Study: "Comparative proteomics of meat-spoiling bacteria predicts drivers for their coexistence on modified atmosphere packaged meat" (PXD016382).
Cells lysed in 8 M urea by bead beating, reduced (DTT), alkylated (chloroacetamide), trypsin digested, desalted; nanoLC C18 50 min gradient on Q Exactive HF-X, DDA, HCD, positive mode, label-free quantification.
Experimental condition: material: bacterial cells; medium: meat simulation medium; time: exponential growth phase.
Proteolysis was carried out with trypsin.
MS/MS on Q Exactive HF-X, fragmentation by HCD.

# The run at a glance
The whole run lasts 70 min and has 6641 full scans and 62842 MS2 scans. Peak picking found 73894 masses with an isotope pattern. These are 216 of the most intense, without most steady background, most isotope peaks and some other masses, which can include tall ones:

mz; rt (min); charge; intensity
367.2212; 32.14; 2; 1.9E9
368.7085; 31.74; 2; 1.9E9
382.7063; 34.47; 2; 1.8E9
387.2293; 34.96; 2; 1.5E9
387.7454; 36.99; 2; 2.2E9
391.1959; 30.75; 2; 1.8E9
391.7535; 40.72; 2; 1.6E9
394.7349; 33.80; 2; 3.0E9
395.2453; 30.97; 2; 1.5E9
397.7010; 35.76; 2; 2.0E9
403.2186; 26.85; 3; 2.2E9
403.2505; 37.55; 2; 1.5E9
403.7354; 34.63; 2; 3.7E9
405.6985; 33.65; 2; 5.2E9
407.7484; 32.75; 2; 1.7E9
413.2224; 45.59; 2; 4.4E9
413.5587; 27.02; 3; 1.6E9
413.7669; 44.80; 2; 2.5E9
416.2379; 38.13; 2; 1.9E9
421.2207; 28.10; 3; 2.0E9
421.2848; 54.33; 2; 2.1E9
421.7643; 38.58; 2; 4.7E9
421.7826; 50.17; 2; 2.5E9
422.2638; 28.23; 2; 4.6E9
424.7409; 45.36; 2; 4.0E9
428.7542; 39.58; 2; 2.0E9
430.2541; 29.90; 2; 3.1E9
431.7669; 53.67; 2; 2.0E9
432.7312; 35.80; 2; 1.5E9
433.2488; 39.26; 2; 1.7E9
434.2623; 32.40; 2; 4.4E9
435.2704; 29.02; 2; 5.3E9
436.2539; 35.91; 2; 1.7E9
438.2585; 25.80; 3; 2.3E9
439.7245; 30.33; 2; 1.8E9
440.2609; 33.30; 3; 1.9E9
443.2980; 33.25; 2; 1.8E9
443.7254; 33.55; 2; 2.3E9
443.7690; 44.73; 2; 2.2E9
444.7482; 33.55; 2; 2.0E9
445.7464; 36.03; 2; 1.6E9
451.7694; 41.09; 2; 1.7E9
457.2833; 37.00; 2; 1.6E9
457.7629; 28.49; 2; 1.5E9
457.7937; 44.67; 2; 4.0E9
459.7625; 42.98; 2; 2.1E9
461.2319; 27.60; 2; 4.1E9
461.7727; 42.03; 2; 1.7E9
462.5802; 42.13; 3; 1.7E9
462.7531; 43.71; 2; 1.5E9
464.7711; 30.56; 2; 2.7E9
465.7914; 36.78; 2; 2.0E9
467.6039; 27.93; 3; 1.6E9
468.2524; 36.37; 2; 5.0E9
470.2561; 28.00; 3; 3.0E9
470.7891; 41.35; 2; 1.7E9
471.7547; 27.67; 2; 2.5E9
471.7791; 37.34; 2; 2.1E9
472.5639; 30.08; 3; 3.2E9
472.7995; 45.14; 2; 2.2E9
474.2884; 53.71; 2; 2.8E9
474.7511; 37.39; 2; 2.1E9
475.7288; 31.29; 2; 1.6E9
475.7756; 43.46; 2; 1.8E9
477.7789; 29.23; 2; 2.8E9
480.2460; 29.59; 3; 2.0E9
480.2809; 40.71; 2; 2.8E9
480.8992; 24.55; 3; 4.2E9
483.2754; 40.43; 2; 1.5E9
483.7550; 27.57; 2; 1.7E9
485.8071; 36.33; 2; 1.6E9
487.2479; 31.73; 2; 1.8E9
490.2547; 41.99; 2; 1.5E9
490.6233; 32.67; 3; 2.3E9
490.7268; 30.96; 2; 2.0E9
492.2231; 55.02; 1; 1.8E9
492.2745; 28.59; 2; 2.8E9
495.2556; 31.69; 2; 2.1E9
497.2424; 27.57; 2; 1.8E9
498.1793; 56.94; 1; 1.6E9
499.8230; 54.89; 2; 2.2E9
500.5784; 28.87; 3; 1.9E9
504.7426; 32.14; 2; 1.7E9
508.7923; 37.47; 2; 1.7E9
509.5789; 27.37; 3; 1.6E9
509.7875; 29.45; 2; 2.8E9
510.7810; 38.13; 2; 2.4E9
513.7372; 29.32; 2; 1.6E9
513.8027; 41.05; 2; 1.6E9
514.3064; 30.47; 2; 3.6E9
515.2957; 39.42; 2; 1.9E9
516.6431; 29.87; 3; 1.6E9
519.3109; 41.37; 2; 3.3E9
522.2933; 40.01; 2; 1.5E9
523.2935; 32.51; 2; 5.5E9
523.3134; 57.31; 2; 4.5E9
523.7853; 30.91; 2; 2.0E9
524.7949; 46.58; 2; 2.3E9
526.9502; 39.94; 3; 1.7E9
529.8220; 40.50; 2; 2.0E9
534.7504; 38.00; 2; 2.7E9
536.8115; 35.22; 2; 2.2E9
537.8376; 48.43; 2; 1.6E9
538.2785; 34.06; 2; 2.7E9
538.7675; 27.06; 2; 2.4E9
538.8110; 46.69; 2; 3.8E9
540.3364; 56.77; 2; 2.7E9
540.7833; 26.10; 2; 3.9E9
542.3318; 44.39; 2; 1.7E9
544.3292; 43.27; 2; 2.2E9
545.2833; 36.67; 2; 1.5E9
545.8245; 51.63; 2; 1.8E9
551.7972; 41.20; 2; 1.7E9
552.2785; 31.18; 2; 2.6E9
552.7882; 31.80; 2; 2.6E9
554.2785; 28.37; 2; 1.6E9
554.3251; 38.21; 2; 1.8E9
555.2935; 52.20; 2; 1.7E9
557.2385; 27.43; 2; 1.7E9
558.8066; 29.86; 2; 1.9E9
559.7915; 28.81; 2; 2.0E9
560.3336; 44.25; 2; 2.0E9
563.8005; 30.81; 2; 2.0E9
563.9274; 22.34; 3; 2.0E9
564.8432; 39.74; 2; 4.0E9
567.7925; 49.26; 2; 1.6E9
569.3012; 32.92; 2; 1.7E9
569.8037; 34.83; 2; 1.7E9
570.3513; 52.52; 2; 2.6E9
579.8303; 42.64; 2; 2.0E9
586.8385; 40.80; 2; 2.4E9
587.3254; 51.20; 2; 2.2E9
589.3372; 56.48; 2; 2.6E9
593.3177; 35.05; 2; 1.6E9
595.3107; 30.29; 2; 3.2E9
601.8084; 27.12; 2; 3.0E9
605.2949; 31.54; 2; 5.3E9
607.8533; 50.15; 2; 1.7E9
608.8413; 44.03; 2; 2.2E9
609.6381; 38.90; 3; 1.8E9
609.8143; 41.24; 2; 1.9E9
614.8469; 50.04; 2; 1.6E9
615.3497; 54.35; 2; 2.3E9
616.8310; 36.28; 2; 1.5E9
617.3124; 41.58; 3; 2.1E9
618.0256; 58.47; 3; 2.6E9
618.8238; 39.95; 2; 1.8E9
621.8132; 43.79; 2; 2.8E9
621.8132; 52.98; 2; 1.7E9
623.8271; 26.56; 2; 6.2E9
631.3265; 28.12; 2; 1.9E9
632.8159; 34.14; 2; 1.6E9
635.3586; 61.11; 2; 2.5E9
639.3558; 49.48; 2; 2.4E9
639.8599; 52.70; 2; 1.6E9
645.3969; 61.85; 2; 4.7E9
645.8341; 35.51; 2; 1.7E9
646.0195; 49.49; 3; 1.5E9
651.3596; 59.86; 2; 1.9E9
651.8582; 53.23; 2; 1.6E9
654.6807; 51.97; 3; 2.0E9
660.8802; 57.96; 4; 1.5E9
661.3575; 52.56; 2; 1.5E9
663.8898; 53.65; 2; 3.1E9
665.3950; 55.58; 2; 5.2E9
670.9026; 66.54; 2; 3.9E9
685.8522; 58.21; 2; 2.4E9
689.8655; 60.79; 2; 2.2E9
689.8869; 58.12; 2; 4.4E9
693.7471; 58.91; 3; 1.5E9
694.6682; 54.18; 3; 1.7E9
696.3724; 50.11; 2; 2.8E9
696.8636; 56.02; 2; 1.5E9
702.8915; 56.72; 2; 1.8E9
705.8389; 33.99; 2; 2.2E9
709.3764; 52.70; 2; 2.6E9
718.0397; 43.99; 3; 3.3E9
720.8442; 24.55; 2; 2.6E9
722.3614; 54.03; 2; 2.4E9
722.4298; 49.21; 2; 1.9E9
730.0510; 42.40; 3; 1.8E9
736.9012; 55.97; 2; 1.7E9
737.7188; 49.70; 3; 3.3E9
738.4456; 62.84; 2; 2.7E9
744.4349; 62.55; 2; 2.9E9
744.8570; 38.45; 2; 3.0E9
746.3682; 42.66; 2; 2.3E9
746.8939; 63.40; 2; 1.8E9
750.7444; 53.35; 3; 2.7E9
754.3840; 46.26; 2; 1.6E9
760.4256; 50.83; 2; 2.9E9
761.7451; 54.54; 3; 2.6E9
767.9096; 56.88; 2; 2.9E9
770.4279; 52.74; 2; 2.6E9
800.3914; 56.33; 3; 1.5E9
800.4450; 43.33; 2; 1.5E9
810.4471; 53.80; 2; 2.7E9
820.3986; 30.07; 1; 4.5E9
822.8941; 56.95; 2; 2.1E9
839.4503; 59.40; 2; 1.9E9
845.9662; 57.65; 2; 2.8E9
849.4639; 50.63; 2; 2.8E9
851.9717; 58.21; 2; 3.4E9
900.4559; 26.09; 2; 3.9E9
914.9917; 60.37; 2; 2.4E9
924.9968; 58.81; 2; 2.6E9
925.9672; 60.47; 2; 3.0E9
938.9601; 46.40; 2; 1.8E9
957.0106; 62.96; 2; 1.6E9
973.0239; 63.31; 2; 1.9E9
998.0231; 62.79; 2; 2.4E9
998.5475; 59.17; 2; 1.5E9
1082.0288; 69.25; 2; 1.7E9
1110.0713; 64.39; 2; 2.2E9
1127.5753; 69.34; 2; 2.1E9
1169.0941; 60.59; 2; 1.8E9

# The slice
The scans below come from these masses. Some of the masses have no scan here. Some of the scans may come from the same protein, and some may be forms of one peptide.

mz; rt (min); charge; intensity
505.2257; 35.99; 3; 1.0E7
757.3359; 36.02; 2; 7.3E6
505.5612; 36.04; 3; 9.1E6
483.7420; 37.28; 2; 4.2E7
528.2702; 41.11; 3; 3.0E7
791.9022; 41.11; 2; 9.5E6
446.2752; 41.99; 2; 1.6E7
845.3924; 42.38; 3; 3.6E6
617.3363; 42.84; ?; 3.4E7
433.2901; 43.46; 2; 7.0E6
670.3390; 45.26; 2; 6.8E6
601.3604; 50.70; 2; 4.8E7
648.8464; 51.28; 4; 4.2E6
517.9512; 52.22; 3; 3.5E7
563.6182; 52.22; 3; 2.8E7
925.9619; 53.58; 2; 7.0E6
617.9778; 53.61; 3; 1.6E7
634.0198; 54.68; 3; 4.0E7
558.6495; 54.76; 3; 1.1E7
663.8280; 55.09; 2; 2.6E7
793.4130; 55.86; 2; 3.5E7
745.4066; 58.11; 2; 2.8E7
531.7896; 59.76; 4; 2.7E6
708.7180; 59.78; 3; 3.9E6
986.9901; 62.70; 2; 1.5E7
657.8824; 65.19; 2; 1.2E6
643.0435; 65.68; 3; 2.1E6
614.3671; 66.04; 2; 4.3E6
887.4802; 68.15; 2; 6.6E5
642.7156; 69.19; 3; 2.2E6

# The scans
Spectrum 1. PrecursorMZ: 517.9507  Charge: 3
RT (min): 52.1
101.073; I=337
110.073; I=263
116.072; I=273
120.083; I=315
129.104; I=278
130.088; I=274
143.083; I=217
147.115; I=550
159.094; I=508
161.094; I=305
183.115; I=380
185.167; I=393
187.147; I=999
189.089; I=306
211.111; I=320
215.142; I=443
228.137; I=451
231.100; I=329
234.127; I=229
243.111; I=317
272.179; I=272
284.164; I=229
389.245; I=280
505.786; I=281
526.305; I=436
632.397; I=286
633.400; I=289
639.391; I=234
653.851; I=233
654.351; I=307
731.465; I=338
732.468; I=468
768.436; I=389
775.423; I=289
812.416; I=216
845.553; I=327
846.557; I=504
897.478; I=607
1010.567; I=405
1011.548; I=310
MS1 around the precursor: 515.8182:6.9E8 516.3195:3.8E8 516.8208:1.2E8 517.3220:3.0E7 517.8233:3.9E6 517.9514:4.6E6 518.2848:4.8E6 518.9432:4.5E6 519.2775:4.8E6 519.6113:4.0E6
Peptide matches:
* LNQWLEEIHLEK 99%
Protein: Uncharacterized protein (RAK27_10170, A0AAW9JRC7)
Annotation: 147.115 is y1 +K, 389.245 is y3 +LE, 526.305 is y4 +H, 639.391 is y5 +I, 768.436 is y6 +E, 897.478 is y7 +E, 1010.567 is y8 +L, 505.786 is y8²⁺, 228.137 is b2 +LN, 129.104 is y1-H2O, 130.088 is y1-NH3, 653.851 is y10-H2O²⁺, 211.111 is b2-NH3, 101.073 is immonium Q, 110.073 is immonium H, 159.094 is immonium W, 654.351 is y10-H2O²⁺ iso1

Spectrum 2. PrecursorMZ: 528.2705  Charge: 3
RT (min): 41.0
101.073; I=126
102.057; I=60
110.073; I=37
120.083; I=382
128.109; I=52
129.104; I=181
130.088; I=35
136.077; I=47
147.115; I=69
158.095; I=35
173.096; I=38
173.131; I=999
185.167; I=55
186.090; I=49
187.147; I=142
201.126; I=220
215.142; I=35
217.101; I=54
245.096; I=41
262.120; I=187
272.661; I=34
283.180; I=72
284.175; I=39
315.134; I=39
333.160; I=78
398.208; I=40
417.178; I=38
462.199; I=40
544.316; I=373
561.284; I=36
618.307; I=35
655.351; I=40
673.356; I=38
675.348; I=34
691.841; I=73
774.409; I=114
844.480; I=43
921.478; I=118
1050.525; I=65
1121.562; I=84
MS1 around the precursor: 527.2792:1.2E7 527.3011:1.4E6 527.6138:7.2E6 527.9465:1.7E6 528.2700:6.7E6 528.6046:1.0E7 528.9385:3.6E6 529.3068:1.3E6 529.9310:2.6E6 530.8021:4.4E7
Peptide matches:
* TVFNAEFTEPGKDK 99%
Protein: Choloylglycine hydrolase family protein (RAK27_17955, A0AAW9K8N1)
Annotation: 147.115 is y1 +K, 544.316 is y5, 272.661 is y5²⁺, 673.356 is y6 +E, 774.409 is y7 +T, 921.478 is y8 +F, 1050.525 is y9 +E, 1121.562 is y10 +A, 561.284 is y10²⁺, 618.307 is y11²⁺ +N, 691.841 is y12²⁺ +F, 201.126 is b2 +TV, 129.104 is y1-H2O, 130.088 is y1-NH3, 655.351 is y6-H2O, 173.131 is a2, 158.095 is NA-CO internal, 186.090 is NA internal, 262.120 is FN internal, 283.180 is PGK internal, 315.134 is NAE internal, 333.160 is FNA internal, 398.208 is PGKD internal, 102.057 is immonium E, 120.083 is immonium F

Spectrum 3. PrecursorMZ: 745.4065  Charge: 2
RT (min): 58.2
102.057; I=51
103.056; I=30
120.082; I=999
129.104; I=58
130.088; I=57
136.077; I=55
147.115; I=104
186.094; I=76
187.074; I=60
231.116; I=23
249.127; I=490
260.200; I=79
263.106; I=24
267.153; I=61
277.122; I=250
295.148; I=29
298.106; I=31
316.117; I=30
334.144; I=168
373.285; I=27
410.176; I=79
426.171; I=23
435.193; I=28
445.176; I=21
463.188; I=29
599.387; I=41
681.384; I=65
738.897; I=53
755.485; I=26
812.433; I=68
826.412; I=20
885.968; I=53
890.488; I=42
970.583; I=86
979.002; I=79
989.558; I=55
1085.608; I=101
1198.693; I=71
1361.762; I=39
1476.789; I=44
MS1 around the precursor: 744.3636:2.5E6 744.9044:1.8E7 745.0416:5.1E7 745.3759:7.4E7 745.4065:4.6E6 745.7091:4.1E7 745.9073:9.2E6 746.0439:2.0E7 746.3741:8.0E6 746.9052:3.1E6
Peptide matches:
* AGTGNVVTMALEGIR as its M+1 isotope 60%
* something unlisted 40%
Protein: Thiol reductant ABC exporter subunit CydD (cydD, A0AAW9JNL5), if the peptide is right
Annotation: 890.488 is y8, 989.558 is y9 +V, 102.057 is immonium E

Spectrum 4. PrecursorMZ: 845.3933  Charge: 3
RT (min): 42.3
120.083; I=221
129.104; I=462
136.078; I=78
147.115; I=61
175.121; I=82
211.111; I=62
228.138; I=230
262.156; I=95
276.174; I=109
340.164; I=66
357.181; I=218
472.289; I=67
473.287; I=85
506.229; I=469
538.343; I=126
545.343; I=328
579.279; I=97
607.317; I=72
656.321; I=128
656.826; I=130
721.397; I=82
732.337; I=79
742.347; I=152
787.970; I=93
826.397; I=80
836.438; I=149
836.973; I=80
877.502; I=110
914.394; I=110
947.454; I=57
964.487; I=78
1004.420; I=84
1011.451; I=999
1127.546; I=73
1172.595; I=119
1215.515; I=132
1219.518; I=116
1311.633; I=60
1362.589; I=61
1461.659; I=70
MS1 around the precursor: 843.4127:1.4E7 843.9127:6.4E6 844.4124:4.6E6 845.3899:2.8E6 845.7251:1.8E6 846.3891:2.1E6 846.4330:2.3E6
Peptide matches:
* FKPNSGELGNGAFGM[Oxidation]PGDYTSESR 90%
Protein: Choloylglycine hydrolase family protein (RAK27_17955, A0AAW9K8N1)
Annotation: 175.121 is y1 +R, 262.156 is y2 +S, 579.279 is y5 +TSE, 742.347 is y6 +Y, 914.394 is y8 +GD, 1011.451 is y9 +P, 506.229 is y9²⁺, 1215.515 is y11 +GM[Oxidation], 1362.589 is y12 +F, 276.174 is b2 +FK, 1172.595 is b12, 357.181 is GELG internal, 120.083 is immonium F, 136.078 is immonium Y

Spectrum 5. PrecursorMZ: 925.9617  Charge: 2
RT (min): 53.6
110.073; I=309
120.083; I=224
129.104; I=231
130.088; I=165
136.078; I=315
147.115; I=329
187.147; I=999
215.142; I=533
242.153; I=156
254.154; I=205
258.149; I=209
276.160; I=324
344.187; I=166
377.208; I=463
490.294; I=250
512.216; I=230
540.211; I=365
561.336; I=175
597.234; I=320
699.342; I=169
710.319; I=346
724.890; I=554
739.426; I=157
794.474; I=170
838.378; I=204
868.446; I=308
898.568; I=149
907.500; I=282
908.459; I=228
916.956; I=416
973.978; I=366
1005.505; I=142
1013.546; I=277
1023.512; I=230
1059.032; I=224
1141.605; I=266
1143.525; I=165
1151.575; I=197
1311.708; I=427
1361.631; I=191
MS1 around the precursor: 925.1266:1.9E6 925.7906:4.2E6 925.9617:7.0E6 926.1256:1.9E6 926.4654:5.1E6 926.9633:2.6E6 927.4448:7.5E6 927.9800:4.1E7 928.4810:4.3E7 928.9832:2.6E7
Peptide matches:
* DGTEHGIQGTFFALTEK 99%
Protein: Uncharacterized protein (RAK27_10170, A0AAW9JRC7)
Annotation: 147.115 is y1 +K, 276.160 is y2 +E, 377.208 is y3 +T, 490.294 is y4 +L, 561.336 is y5 +A, 1013.546 is y9, 1141.605 is y10 +Q, 1311.708 is y12 +GI, 724.890 is y13²⁺ +H, 868.446 is y16²⁺ +GTE, 540.211 is b5, 597.234 is b6 +G, 710.319 is b7 +I, 838.378 is b8 +Q, 1143.525 is b11 +GTF, 1361.631 is b13 +FA, 129.104 is y1-H2O, 130.088 is y1-NH3, 258.149 is y2-H2O, 512.216 is a5, 916.956 is precursor-H2O²⁺, 187.147 is LT-CO internal, 215.142 is LT internal, 242.153 is IQ internal, 344.187 is LTE internal, 110.073 is immonium H, 120.083 is immonium F

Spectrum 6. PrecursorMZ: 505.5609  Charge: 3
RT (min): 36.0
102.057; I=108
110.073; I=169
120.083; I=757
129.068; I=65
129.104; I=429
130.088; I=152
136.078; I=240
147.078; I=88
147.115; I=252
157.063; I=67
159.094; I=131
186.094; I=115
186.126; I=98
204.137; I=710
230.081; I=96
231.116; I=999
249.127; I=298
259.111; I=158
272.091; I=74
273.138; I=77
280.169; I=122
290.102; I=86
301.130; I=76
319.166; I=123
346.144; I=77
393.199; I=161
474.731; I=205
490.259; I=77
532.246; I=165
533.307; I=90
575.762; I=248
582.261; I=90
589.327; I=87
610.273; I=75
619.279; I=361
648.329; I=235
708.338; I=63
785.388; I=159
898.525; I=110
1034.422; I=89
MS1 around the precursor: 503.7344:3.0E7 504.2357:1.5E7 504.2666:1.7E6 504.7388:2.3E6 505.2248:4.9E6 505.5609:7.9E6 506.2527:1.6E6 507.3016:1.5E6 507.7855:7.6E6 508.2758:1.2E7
Peptide matches:
* EFSSDYHDTLDGK as its M+1 isotope 99%
Protein: Thiol reductant ABC exporter subunit CydD (cydD, A0AAW9JNL5)
Annotation: 147.115 is y1 +K, 204.137 is y2 +G, 319.166 is y3 +D, 648.329 is y6 +DTL, 785.388 is y7 +H, 393.199 is y7²⁺, 474.731 is y8²⁺ +Y, 532.246 is y9²⁺ +D, 575.762 is y10²⁺ +S, 619.279 is y11²⁺ +S, 129.104 is y1-H2O, 130.088 is y1-NH3, 186.126 is y2-H2O, 610.273 is y11-H2O²⁺, 259.111 is b2-H2O, 346.144 is b3-H2O, 102.057 is a1, 249.127 is a2, 272.091 is SSD-H2O internal, 290.102 is SSD internal, 110.073 is immonium H, 120.083 is immonium F, 136.078 is immonium Y

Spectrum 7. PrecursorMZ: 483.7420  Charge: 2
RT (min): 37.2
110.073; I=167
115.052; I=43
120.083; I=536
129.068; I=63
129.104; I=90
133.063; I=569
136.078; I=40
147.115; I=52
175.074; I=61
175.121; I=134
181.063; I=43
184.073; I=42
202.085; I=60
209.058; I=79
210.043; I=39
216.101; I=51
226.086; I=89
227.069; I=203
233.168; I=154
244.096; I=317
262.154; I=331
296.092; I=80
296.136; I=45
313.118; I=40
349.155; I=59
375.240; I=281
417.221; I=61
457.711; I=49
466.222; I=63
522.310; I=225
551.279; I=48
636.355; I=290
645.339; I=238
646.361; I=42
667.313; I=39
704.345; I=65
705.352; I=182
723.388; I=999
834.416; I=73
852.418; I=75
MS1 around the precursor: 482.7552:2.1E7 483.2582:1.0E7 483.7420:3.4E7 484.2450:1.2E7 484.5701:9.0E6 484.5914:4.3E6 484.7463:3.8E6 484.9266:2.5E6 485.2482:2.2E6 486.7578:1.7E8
Peptide matches:
* DQSNFLSR 99%
Protein: Choloylglycine hydrolase family protein (RAK27_17955, A0AAW9K8N1)
Annotation: 175.121 is y1 +R, 262.154 is y2 +S, 375.240 is y3 +L, 522.310 is y4 +F, 636.355 is y5 +N, 723.388 is y6 +S, 244.096 is b2 +DQ, 834.416 is y7-NH3, 417.221 is y7-H2O²⁺, 226.086 is b2-H2O, 227.069 is b2-NH3, 313.118 is b3-H2O, 216.101 is a2, 184.073 is SN-H2O internal, 202.085 is SN internal, 349.155 is SNF internal, 120.083 is immonium F

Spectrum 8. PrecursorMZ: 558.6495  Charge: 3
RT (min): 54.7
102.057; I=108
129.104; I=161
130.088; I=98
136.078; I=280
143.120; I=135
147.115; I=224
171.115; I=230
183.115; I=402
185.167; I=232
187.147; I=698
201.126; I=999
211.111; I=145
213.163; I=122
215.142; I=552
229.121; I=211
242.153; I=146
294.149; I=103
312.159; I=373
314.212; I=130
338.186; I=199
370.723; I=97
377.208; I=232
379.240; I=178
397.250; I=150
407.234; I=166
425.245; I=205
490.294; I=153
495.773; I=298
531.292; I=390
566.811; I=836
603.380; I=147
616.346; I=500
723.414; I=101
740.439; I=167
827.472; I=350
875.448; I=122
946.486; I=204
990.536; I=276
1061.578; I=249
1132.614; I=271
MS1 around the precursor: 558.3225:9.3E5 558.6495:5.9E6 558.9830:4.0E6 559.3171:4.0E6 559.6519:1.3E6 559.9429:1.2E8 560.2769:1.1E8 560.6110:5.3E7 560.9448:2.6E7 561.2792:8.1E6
Peptide matches:
* EVTLVAAYSHLITEK 99%
Protein: Uncharacterized protein (RAK27_10170, A0AAW9JRC7)
Annotation: 147.115 is y1 +K, 377.208 is y3 +TE, 490.294 is y4 +I, 603.380 is y5 +L, 740.439 is y6 +H, 370.723 is y6²⁺, 827.472 is y7 +S, 990.536 is y8 +Y, 495.773 is y8²⁺, 1061.578 is y9 +A, 531.292 is y9²⁺, 1132.614 is y10 +A, 566.811 is y10²⁺, 616.346 is y11²⁺ +V, 723.414 is y13²⁺ +TL, 229.121 is b2 +EV, 129.104 is y1-H2O, 130.088 is y1-NH3, 211.111 is b2-H2O, 312.159 is b3-H2O, 425.245 is b4-H2O, 102.057 is a1, 201.126 is a2, 143.120 is VA-CO internal, 171.115 is VA internal, 185.167 is LV-CO internal, 187.147 is TL-CO internal, 213.163 is LV internal, 215.142 is TL internal, 242.153 is VAA internal, 314.212 is VTL internal, 338.186 is SHL internal, 136.078 is immonium Y

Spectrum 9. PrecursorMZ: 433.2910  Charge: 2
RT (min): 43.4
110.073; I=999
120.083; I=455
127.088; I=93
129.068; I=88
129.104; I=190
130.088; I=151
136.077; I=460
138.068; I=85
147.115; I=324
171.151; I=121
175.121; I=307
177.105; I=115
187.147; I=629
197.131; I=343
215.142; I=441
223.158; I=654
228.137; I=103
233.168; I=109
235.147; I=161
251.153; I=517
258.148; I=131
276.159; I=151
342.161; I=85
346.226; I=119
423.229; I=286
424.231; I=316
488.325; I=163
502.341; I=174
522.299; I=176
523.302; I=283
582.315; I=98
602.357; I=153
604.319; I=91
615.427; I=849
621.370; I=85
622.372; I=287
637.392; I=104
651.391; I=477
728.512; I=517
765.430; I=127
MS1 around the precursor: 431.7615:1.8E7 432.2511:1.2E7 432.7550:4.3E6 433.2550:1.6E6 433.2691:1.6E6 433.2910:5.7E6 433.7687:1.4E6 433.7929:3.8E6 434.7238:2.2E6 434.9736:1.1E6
Peptide matches:
* HLLTLIR 99%
Protein: Thiol reductant ABC exporter subunit CydD (cydD, A0AAW9JNL5)
Annotation: 175.121 is y1 +R, 502.341 is y4 +TLI, 615.427 is y5 +L, 728.512 is y6 +L, 251.153 is b2 +HL, 223.158 is a2, 110.073 is immonium H

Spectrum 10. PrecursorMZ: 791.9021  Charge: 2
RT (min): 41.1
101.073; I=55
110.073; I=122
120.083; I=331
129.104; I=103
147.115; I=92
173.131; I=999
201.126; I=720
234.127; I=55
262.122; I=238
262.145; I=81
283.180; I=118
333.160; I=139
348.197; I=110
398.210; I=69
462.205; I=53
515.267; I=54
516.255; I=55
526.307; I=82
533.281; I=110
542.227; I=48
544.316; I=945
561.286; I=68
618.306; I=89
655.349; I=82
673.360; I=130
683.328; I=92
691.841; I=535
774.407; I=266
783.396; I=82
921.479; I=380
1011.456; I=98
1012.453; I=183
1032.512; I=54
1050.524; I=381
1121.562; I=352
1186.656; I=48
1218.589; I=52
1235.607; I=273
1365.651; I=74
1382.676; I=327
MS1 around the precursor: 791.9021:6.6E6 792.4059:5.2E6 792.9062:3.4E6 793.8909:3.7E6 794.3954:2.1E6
The same neutral mass as scan 2, in a different charge state and at about the same time. The peaks in common include scan 2's y6, y7, y8, y9, y10, y10²⁺, y11²⁺ and y12²⁺.
Peptide matches:
* TVFNAEFTEPGKDK 99%
Protein: Choloylglycine hydrolase family protein (RAK27_17955, A0AAW9K8N1)
Annotation: 147.115 is y1 +K, 262.145 is y2 +D, 544.316 is y5 +PGK, 673.360 is y6 +E, 774.407 is y7 +T, 921.479 is y8 +F, 1050.524 is y9 +E, 1121.562 is y10 +A, 561.286 is y10²⁺, 1235.607 is y11 +N, 618.306 is y11²⁺, 1382.676 is y12 +F, 691.841 is y12²⁺, 201.126 is b2 +TV, 348.197 is b3 +F, 533.281 is b5 +NA, 129.104 is y1-H2O, 526.307 is y5-H2O, 655.349 is y6-H2O, 1032.512 is y9-H2O, 1218.589 is y11-NH3, 1365.651 is y12-NH3, 683.328 is y12-NH3²⁺, 515.267 is b5-H2O, 516.255 is b5-NH3, 173.131 is a2, 783.396 is precursor-NH3²⁺, 234.127 is FN-CO internal, 262.122 is FN internal, 283.180 is PGK internal, 333.160 is FNA internal, 398.210 is PGKD internal, 462.205 is FNAE internal, 120.083 is immonium F

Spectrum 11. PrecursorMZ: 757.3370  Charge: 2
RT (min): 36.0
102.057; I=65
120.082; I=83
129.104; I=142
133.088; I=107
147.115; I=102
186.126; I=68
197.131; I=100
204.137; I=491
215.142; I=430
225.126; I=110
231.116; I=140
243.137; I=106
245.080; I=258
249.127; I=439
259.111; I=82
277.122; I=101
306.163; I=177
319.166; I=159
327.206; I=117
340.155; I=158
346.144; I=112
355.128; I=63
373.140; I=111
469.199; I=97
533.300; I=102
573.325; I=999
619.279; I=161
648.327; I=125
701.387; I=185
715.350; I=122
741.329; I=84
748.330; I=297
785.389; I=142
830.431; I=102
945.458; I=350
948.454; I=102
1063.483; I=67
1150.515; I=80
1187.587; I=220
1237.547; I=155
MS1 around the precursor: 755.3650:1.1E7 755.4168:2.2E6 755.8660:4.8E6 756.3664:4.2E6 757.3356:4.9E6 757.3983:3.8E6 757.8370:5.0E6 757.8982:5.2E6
Peptide matches:
* EFSSDYHDTLDGK 99%
Protein: Thiol reductant ABC exporter subunit CydD (cydD, A0AAW9JNL5)
Annotation: 147.115 is y1 +K, 204.137 is y2 +G, 319.166 is y3 +D, 533.300 is y5 +TL, 648.327 is y6 +D, 785.389 is y7 +H, 948.454 is y8 +Y, 1063.483 is y9 +D, 1150.515 is y10 +S, 1237.547 is y11 +S, 619.279 is y11²⁺, 277.122 is b2 +EF, 129.104 is y1-H2O, 186.126 is y2-H2O, 259.111 is b2-H2O, 346.144 is b3-H2O, 102.057 is a1, 249.127 is a2, 748.330 is precursor-H2O²⁺, 197.131 is TL-H2O internal, 215.142 is TL internal, 120.082 is immonium F

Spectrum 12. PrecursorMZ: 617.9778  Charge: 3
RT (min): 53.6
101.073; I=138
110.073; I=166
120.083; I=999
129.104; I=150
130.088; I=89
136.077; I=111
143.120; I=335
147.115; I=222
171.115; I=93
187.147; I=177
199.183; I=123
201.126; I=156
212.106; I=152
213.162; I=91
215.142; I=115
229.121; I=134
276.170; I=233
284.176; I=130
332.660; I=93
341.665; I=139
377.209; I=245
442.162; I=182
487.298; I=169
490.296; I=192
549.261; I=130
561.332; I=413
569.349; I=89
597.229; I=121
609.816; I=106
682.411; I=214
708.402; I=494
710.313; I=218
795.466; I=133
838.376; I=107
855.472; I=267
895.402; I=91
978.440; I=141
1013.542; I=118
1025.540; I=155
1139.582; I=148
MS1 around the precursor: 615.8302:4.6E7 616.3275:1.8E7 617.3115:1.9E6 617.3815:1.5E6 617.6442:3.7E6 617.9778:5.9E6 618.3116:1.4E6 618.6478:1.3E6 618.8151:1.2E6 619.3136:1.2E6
Peptide matches:
* DGTEHGIQGTFFALTEK as its M+1 isotope 99%
Protein: Uncharacterized protein (RAK27_10170, A0AAW9JRC7)
Annotation: 147.115 is y1 +K, 377.209 is y3 +TE, 490.296 is y4 +L, 561.332 is y5 +A, 708.402 is y6 +F, 855.472 is y7 +F, 1013.542 is y9 +GT, 597.229 is b6, 710.313 is b7 +I, 838.376 is b8 +Q, 895.402 is b9 +G, 129.104 is y1-H2O, 130.088 is y1-NH3, 978.440 is b10-H2O, 143.120 is GI-CO internal, 171.115 is GI internal, 187.147 is LT-CO internal, 215.142 is LT internal, 101.073 is immonium Q, 110.073 is immonium H, 120.083 is immonium F

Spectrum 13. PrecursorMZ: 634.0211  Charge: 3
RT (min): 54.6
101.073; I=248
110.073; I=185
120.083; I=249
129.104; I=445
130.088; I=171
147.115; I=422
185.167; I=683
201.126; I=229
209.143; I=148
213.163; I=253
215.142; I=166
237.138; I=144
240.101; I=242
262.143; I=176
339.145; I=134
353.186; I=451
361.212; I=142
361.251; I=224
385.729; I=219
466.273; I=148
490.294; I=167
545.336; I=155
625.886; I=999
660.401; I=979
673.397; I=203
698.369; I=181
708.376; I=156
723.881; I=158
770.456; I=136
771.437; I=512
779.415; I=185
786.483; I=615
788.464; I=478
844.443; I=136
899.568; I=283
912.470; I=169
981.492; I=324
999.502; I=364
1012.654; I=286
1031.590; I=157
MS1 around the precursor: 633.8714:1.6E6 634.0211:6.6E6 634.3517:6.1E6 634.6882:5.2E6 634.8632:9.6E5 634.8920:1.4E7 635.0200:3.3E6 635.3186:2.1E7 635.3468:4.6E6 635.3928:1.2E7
Peptide matches:
* VLSNHFVDSLQGLETLK 99%
Protein: Thiol reductant ABC exporter subunit CydD (cydD, A0AAW9JNL5)
Annotation: 147.115 is y1 +K, 361.251 is y3 +TL, 490.294 is y4 +E, 660.401 is y6 +GL, 788.464 is y7 +Q, 844.443 is y15²⁺, 213.163 is b2 +VL, 698.369 is b6, 912.470 is b8 +VD, 999.502 is b9 +S, 129.104 is y1-H2O, 130.088 is y1-NH3, 237.138 is y4-NH3²⁺, 770.456 is y7-H2O, 771.437 is y7-NH3, 385.729 is y7-H2O²⁺, 981.492 is b9-H2O, 185.167 is a2, 201.126 is LS internal, 215.142 is TL internal, 339.145 is SNH internal, 101.073 is immonium Q, 110.073 is immonium H, 120.083 is immonium F
Apparently also in the isolation window: QQLILQAIVDK, charge 2, m/z 634.89; its peaks: 262.143 is y2, 361.212 is y3, 545.336 is y5, 673.397 is y6, 786.483 is y7, 899.568 is y8, 1012.654 is y9

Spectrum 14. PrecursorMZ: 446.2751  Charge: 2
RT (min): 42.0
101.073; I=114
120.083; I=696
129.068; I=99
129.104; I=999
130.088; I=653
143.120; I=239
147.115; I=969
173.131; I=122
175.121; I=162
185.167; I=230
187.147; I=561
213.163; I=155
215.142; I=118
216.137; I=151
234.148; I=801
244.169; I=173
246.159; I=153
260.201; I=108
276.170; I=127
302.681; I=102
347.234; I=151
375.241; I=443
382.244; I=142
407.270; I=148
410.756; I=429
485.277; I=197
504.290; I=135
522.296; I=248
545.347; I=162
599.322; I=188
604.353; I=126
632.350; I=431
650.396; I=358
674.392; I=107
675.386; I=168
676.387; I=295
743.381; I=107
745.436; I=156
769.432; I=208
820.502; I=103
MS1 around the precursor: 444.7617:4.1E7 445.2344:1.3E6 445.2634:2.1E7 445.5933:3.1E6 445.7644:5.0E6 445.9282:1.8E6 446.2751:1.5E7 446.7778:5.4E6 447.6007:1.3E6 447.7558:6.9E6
Peptide matches:
* AGLKDFIK 99%
Protein: Thiol reductant ABC exporter subunit CydD (cydD, A0AAW9JNL5)
Annotation: 147.115 is y1 +K, 260.201 is y2 +I, 407.270 is y3 +F, 522.296 is y4 +D, 650.396 is y5 +K, 382.244 is y6²⁺ +L, 820.502 is y7 +G, 410.756 is y7²⁺, 129.068 is b2 +AG, 485.277 is b5 +LKD, 632.350 is b6 +F, 745.436 is b7 +I, 129.104 is y1-H2O, 130.088 is y1-NH3, 504.290 is y4-H2O, 101.073 is a2, 604.353 is a6, 120.083 is immonium F

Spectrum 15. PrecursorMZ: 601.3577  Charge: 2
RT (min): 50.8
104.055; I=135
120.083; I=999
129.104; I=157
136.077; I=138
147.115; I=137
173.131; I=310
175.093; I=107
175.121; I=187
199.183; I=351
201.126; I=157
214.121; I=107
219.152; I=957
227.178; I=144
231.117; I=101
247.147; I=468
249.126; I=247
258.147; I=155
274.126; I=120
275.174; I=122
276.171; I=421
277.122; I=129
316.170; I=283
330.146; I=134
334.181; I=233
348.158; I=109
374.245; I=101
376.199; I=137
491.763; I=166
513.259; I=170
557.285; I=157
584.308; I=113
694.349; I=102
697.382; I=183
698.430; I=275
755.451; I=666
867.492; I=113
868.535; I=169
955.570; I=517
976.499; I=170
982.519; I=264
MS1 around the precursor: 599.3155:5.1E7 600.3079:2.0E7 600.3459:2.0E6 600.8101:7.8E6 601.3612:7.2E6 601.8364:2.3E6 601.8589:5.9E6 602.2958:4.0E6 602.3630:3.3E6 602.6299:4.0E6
Peptide matches:
* VFSLGPNLVQK 99%
Protein: Thiol reductant ABC exporter subunit CydD (cydD, A0AAW9JNL5)
Annotation: 147.115 is y1 +K, 275.174 is y2 +Q, 374.245 is y3 +V, 698.430 is y6 +PNL, 755.451 is y7 +G, 868.535 is y8 +L, 955.570 is y9 +S, 247.147 is b2 +VF, 334.181 is b3 +S, 129.104 is y1-H2O, 258.147 is y2-NH3, 316.170 is b3-H2O, 697.382 is b7-H2O, 219.152 is a2, 173.131 is SL-CO internal, 201.126 is SL internal, 120.083 is immonium F

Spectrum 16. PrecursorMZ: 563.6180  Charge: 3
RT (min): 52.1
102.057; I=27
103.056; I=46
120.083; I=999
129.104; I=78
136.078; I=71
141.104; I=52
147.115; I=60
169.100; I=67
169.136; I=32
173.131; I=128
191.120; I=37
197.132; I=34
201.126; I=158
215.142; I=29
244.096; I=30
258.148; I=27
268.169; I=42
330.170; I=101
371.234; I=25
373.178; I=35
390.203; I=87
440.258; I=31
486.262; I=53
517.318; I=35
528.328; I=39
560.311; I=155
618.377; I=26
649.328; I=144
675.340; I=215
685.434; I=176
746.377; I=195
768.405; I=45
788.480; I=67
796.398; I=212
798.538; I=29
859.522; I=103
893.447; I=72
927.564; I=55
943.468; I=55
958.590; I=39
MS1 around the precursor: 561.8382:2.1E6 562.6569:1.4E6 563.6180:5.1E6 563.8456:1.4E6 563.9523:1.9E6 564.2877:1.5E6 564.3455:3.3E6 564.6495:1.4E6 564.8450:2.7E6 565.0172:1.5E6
Peptide matches:
* KLEDYFFADGLNEK 99%
Protein: Choloylglycine hydrolase family protein (RAK27_17955, A0AAW9K8N1)
Annotation: 147.115 is y1 +K, 390.203 is y3 +NE, 560.311 is y5 +GL, 675.340 is y6 +D, 746.377 is y7 +A, 893.447 is y8 +F, 371.234 is b3 +KLE, 486.262 is b4 +D, 649.328 is b5 +Y, 796.398 is b6 +F, 943.468 is b7 +F, 129.104 is y1-H2O, 258.148 is y2-H2O, 373.178 is y3-NH3, 768.405 is a6, 244.096 is NE internal, 102.057 is immonium E, 120.083 is immonium F, 136.078 is immonium Y

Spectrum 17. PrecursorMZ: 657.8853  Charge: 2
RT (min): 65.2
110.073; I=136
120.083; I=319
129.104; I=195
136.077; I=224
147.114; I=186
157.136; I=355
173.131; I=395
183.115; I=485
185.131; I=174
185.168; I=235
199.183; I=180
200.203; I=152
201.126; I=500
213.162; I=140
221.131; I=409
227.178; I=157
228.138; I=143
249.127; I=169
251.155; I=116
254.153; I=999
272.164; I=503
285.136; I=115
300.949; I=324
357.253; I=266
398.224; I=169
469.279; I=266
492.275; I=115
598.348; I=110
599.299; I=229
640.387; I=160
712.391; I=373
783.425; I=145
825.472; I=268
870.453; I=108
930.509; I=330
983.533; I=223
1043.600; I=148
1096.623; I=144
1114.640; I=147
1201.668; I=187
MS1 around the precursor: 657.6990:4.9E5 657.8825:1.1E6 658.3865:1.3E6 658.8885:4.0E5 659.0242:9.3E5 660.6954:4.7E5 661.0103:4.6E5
Peptide matches:
* ISAINSLFHILS 99%
Protein: Choloylglycine hydrolase family protein (RAK27_17955, A0AAW9K8N1)
Annotation: 469.279 is y4, 930.509 is y8, 1043.600 is y9 +I, 1114.640 is y10 +A, 1201.668 is y11 +S, 201.126 is b2 +IS, 272.164 is b3 +A, 983.533 is b9, 492.275 is b9²⁺, 1096.623 is b10 +I, 598.348 is y5-H2O, 183.115 is b2-H2O, 254.153 is b3-H2O, 173.131 is a2, 157.136 is AI-CO internal, 185.131 is AI internal, 199.183 is IL-CO internal, 227.178 is IL internal, 228.138 is IN internal, 251.155 is HI internal, 285.136 is FH internal, 398.224 is LFH internal, 110.073 is immonium H, 120.083 is immonium F

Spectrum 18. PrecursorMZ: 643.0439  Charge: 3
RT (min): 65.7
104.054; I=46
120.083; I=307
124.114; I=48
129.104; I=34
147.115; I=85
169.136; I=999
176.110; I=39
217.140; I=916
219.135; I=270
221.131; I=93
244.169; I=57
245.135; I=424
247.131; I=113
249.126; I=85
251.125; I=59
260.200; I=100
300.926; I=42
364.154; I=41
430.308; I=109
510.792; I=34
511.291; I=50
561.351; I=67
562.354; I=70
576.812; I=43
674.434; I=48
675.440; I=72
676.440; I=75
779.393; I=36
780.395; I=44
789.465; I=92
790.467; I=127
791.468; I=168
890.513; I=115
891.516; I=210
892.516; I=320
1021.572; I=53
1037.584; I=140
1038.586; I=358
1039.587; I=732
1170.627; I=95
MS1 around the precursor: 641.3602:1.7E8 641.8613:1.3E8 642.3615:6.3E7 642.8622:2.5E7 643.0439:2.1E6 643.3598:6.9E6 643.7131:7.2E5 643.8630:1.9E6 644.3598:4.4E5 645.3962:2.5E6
Peptide matches: unidentified

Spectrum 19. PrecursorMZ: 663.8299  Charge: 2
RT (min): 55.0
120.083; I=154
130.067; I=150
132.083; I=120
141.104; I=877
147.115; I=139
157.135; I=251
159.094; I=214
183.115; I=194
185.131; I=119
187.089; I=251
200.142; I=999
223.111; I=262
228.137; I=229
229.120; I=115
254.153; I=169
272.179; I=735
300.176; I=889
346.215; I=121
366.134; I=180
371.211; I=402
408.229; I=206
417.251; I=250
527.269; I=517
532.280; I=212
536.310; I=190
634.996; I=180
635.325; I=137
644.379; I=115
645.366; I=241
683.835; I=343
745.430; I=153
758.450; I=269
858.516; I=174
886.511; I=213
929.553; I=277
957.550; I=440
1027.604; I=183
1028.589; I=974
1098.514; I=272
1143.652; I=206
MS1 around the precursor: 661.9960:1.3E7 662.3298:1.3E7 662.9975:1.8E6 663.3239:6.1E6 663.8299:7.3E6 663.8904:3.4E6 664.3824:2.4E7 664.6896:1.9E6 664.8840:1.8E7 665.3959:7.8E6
Peptide matches: no reliable match

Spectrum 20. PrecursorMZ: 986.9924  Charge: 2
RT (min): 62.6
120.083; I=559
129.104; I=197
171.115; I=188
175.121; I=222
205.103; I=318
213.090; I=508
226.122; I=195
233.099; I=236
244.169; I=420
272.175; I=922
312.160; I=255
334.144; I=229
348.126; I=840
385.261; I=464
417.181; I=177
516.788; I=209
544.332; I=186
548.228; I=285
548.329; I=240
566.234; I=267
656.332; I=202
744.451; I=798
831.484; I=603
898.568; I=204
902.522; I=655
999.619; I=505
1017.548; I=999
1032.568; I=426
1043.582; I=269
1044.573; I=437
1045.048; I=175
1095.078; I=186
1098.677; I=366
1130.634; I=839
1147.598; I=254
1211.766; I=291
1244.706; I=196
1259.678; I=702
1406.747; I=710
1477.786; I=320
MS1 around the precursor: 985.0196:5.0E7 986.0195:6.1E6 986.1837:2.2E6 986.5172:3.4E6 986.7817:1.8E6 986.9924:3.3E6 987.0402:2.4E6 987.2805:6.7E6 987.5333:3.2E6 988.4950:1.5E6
Peptide matches:
* TMDFAFELDASPVYLPR as its M+1 isotope 99%
Protein: Choloylglycine hydrolase family protein (RAK27_17955, A0AAW9K8N1)
Annotation: 175.121 is y1 +R, 272.175 is y2 +P, 385.261 is y3 +L, 548.329 is y4 +Y, 744.451 is y6 +PV, 831.484 is y7 +S, 902.522 is y8 +A, 1017.548 is y9 +D, 1130.634 is y10 +L, 1259.678 is y11 +E, 1406.747 is y12 +F, 1477.786 is y13 +A, 233.099 is b2 +TM, 348.126 is b3 +D, 566.234 is b5 +FA, 548.228 is b5-H2O, 205.103 is a2, 334.144 is DFA internal, 120.083 is immonium F

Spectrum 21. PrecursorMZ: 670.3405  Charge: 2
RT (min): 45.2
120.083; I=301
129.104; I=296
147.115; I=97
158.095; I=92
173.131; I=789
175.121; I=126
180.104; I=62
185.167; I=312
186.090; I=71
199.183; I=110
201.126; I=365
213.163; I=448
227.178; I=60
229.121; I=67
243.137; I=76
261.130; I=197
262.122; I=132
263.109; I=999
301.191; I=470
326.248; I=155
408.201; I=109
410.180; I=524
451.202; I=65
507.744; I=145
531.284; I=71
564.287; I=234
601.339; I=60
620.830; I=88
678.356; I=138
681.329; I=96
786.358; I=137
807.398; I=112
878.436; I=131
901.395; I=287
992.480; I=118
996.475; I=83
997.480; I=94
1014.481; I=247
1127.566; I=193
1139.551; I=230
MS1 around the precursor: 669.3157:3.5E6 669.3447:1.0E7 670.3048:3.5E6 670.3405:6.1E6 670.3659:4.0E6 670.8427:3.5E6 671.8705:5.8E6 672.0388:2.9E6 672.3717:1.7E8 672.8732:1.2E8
Relative to scan 10, this peptide measures about 243.12 Da lighter. Shared peaks include scan 10's b2 and y1. Moved by the same mass: that scan's y5 to 301.191 (y3 here), y7 to 531.284 (y5 here), y8 to 678.356 (y6 here), y9 to 807.398 (y7 here), y10 to 878.436 (y8 here).
Peptide matches:
* TVFNAEFTEPGK 99%
Protein: Choloylglycine hydrolase family protein (RAK27_17955, A0AAW9K8N1)
Annotation: 147.115 is y1 +K, 301.191 is y3 +PG, 531.284 is y5 +TE, 678.356 is y6 +F, 807.398 is y7 +E, 878.436 is y8 +A, 992.480 is y9 +N, 1139.551 is y10 +F, 201.126 is b2 +TV, 129.104 is y1-H2O, 173.131 is a2, 120.083 is immonium F
Apparently also in the isolation window: VLLIDDHEMVR, charge 2, m/z 670.37; its peaks: 175.121 is y1, 213.163 is b2, 326.248 is b3, 901.395 is y7, 1014.481 is y8, 1127.566 is y9

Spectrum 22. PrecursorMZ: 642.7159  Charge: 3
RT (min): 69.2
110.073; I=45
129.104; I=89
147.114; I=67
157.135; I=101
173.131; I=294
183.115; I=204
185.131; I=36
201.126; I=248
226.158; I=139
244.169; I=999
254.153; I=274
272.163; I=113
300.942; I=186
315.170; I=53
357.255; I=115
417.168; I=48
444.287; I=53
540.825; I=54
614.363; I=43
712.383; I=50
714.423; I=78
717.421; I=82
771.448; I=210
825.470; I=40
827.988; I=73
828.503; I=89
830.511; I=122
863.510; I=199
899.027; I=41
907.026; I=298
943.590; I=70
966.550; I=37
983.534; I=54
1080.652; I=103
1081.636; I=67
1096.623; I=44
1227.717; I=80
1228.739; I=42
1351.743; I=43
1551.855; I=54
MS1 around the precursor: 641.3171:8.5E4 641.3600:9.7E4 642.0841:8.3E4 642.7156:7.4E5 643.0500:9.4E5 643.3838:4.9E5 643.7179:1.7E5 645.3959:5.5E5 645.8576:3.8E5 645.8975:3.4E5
Compared with scan 17, this peptide measures about 611.37 Da heavier. Recurring here: that scan's b2, b3, b9 and b10. Moved by the same mass: that scan's y4 to 1080.652 (y10 here).
Peptide matches:
* ISAINSLFHILSSVSIPK 99%
Protein: Choloylglycine hydrolase family protein (RAK27_17955, A0AAW9K8N1)
Annotation: 147.114 is y1 +K, 244.169 is y2 +P, 357.255 is y3 +I, 444.287 is y4 +S, 717.421 is y7 +SSV, 830.511 is y8 +L, 943.590 is y9 +I, 1080.652 is y10 +H, 540.825 is y10²⁺, 1227.717 is y11 +F, 614.363 is y11²⁺, 714.423 is y13²⁺ +SL, 771.448 is y14²⁺ +N, 827.988 is y15²⁺ +I, 863.510 is y16²⁺ +A, 907.026 is y17²⁺ +S, 201.126 is b2 +IS, 272.163 is b3 +A, 983.534 is b9, 1096.623 is b10 +I, 129.104 is y1-H2O, 226.158 is y2-H2O, 183.115 is b2-H2O, 254.153 is b3-H2O, 1551.855 is b15-H2O, 173.131 is a2, 157.135 is AI-CO internal, 185.131 is AI internal, 315.170 is INS internal, 110.073 is immonium H

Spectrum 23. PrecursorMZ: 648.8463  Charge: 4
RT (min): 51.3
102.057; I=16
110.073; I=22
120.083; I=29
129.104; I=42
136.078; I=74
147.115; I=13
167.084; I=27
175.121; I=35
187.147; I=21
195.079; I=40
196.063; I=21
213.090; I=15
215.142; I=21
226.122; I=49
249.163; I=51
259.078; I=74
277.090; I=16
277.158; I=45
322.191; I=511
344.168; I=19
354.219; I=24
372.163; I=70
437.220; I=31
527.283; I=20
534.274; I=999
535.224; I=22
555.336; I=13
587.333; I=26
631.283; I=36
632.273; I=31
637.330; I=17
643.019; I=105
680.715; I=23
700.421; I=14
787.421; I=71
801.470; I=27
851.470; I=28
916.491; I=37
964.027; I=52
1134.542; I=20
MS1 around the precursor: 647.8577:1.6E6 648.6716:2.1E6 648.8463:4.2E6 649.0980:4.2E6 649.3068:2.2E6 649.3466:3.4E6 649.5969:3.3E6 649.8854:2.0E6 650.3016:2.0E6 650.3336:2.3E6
Peptide matches:
* EM[Oxidation]LYIPQKPYLFHDTLANNIR 99%
Protein: Thiol reductant ABC exporter subunit CydD (cydD, A0AAW9JNL5)
Annotation: 175.121 is y1 +R, 587.333 is y5, 700.421 is y6 +L, 801.470 is y7 +T, 916.491 is y8 +D, 527.283 is y9²⁺ +H, 787.421 is y13²⁺, 851.470 is y14²⁺ +K, 964.027 is y16²⁺ +PQ, 643.019 is y16³⁺, 680.715 is y17³⁺ +I, 277.090 is b2 +EM[Oxidation], 213.090 is b2-CH4SO, 259.078 is b2-H2O, 372.163 is b3-H2O, 102.057 is a1, 354.219 is PQK internal, 110.073 is immonium H, 120.083 is immonium F, 136.078 is immonium Y

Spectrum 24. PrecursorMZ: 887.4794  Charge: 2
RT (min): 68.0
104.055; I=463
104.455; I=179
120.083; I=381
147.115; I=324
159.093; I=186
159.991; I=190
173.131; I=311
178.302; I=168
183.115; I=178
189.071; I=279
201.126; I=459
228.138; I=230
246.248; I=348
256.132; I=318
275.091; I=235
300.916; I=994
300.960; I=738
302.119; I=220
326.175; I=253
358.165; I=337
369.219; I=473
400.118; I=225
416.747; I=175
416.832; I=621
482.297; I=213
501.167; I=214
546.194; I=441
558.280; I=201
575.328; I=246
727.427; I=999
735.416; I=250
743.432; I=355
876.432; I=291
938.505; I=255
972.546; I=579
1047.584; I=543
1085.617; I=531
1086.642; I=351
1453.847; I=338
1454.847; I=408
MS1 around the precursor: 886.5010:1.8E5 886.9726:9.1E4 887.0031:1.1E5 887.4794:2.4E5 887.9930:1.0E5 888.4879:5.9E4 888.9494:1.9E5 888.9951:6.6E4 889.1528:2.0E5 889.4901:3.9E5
Peptide matches: unidentified

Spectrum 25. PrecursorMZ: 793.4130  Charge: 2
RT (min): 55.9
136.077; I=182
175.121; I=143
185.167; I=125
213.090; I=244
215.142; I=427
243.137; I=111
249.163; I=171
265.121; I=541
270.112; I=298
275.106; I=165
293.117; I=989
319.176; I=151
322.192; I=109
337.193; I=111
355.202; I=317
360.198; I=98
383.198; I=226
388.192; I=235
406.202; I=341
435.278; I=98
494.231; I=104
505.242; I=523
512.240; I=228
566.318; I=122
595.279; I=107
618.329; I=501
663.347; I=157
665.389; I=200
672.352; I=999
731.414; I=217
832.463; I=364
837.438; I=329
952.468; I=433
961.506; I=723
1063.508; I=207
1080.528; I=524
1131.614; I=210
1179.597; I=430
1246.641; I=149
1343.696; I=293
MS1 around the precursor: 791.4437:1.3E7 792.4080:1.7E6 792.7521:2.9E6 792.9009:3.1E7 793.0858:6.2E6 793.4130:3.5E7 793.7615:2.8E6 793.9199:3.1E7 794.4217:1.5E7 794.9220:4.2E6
Peptide matches:
* ELPDGIETIIGESGR 90%
Protein: Thiol reductant ABC exporter subunit CydD (cydD, A0AAW9JNL5)
Annotation: 175.121 is y1 +R, 319.176 is y3 +SG, 505.242 is y5 +GE, 618.329 is y6 +I, 731.414 is y7 +I, 832.463 is y8 +T, 961.506 is y9 +E, 1131.614 is y11 +GI, 1246.641 is y12 +D, 1343.696 is y13 +P, 672.352 is y13²⁺, 243.137 is b2 +EL, 512.240 is b5 +PDG, 663.347 is y13-H2O²⁺, 494.231 is b5-H2O, 215.142 is a2, 213.090 is PD internal, 270.112 is PDG internal, 383.198 is LPDG internal
Apparently also in the isolation window: EYIVQDGDVMLFR, charge 2, m/z 792.90; its peaks: 293.117 is b2, 322.192 is y2, 406.202 is b3, 435.278 is y3, 566.318 is y4, 665.389 is y5, 837.438 is y7, 952.468 is y8, 1080.528 is y9, 1179.597 is y10

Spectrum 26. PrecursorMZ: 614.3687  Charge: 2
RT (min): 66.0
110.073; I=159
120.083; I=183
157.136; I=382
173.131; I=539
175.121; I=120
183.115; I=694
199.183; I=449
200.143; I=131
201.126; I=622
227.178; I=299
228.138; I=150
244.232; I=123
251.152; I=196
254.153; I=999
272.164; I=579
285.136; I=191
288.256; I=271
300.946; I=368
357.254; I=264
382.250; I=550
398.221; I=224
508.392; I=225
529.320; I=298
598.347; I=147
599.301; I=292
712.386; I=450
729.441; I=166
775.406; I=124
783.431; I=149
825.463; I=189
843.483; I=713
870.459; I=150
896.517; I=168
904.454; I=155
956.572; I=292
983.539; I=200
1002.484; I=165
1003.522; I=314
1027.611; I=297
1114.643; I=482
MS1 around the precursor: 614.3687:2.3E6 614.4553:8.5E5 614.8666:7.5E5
Against scan 17, the neutral mass is about 87.03 Da lighter. The peaks in common include that scan's b2, b3 and b9. Moved by the same mass: scan 17's y4 to 382.250 (y3 here), y8 to 843.483 (y7 here), y9 to 956.572 (y8 here), y10 to 1027.611 (y9 here), y11 to 1114.643 (y10 here).
Peptide matches:
* ISAINSLFHIL 99%
Protein: Choloylglycine hydrolase family protein (RAK27_17955, A0AAW9K8N1)
Annotation: 382.250 is y3 +HIL, 529.320 is y4 +F, 729.441 is y6 +SL, 843.483 is y7 +N, 956.572 is y8 +I, 1027.611 is y9 +A, 1114.643 is y10 +S, 201.126 is b2 +IS, 272.164 is b3 +A, 983.539 is b9, 227.178 is y2-H2O, 825.463 is y7-H2O, 183.115 is b2-H2O, 254.153 is b3-H2O, 173.131 is a2, 200.143 is IN-CO internal, 228.138 is IN internal, 251.152 is HI internal, 398.221 is LFH internal, 110.073 is immonium H, 120.083 is immonium F

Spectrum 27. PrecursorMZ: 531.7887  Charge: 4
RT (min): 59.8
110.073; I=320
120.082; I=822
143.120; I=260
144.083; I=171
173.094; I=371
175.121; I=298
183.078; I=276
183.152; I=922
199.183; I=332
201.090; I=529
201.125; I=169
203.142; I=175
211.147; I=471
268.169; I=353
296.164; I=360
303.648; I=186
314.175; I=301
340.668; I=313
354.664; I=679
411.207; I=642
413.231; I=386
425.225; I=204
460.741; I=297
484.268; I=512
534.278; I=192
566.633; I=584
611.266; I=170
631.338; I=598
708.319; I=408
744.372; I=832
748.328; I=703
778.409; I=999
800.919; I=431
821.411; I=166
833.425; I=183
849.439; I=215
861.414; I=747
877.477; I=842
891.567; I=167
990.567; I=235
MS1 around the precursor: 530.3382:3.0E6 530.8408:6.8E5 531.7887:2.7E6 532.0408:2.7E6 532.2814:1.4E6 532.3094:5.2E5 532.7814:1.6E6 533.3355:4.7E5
Peptide matches:
* EAILPLMDNHLVFFATHR 99%
Protein: Thiol reductant ABC exporter subunit CydD (cydD, A0AAW9JNL5)
Annotation: 175.121 is y1 +R, 413.231 is y3 +TH, 484.268 is y4 +A, 631.338 is y5 +F, 778.409 is y6 +F, 877.477 is y7 +V, 990.567 is y8 +L, 744.372 is y12²⁺, 800.919 is y13²⁺ +L, 534.278 is y13³⁺, 849.439 is y14²⁺ +P, 566.633 is y14³⁺, 201.090 is b2 +EA, 314.175 is b3 +I, 183.078 is b2-H2O, 296.164 is b3-H2O, 173.094 is a2, 183.152 is LP-CO internal, 211.147 is LP internal, 708.319 is PLMDNH internal, 110.073 is immonium H, 120.082 is immonium F

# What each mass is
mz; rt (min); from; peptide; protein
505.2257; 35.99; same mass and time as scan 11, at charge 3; EFSSDYHDTLDGK; cydD
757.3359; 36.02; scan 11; EFSSDYHDTLDGK; cydD
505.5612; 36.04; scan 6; EFSSDYHDTLDGK as its M+1 isotope; cydD
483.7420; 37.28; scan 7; DQSNFLSR; Choloylglycine hydrolase family protein (A0AAW9K8N1)
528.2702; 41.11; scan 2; TVFNAEFTEPGKDK; Choloylglycine hydrolase family protein (A0AAW9K8N1)
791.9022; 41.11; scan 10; TVFNAEFTEPGKDK; Choloylglycine hydrolase family protein (A0AAW9K8N1)
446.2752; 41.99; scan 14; AGLKDFIK; cydD
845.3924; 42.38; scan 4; FKPNSGELGNGAFGM[Oxidation]PGDYTSESR; Choloylglycine hydrolase family protein (A0AAW9K8N1)
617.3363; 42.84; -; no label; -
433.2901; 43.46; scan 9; HLLTLIR; cydD
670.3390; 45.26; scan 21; TVFNAEFTEPGK; Choloylglycine hydrolase family protein (A0AAW9K8N1)
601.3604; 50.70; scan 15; VFSLGPNLVQK; cydD
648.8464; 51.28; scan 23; EM[Oxidation]LYIPQKPYLFHDTLANNIR; cydD
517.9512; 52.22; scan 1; LNQWLEEIHLEK; Uncharacterized protein (A0AAW9JRC7)
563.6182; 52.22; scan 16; KLEDYFFADGLNEK; Choloylglycine hydrolase family protein (A0AAW9K8N1)
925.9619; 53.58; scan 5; DGTEHGIQGTFFALTEK; Uncharacterized protein (A0AAW9JRC7)
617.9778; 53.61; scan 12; DGTEHGIQGTFFALTEK as its M+1 isotope; Uncharacterized protein (A0AAW9JRC7)
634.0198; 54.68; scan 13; VLSNHFVDSLQGLETLK; cydD
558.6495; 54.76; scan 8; EVTLVAAYSHLITEK; Uncharacterized protein (A0AAW9JRC7)
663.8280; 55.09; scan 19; no label; -
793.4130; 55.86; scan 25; ELPDGIETIIGESGR; cydD
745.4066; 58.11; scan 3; AGTGNVVTMALEGIR as its M+1 isotope (uncertain); cydD, if the peptide is right
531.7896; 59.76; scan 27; EAILPLMDNHLVFFATHR; cydD
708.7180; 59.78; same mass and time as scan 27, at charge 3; EAILPLMDNHLVFFATHR; cydD
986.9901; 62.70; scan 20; TMDFAFELDASPVYLPR as its M+1 isotope; Choloylglycine hydrolase family protein (A0AAW9K8N1)
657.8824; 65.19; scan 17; ISAINSLFHILS; Choloylglycine hydrolase family protein (A0AAW9K8N1)
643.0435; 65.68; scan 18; no label; -
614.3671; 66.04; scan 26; ISAINSLFHIL; Choloylglycine hydrolase family protein (A0AAW9K8N1)
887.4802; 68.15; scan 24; no label; -
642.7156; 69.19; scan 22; ISAINSLFHILSSVSIPK; Choloylglycine hydrolase family protein (A0AAW9K8N1)

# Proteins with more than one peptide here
- Scans 1, 5, 8 and 12: 3 peptides of Uncharacterized protein (RAK27_10170, A0AAW9JRC7). These scans cover residues 34-48, 54-70 and 77-88 of its 93 residues.
- Scans 2, 4, 7, 10, 16, 17, 20, 21, 22 and 26: 9 peptides of Choloylglycine hydrolase family protein (RAK27_17955, A0AAW9K8N1). These scans cover residues 11-35, 61-74, 205-228 and 232-263 of its 330 residues.
- Scans 6, 9, 11, 13, 14, 15, 23, 25 and 27: 8 peptides of Thiol reductant ABC exporter subunit CydD (cydD, A0AAW9JNL5). These scans cover residues 68-74, 97-107, 191-207, 289-301, 412-432, 450-472 and 515-532 of its 580 residues. Scan 3 may belong here too.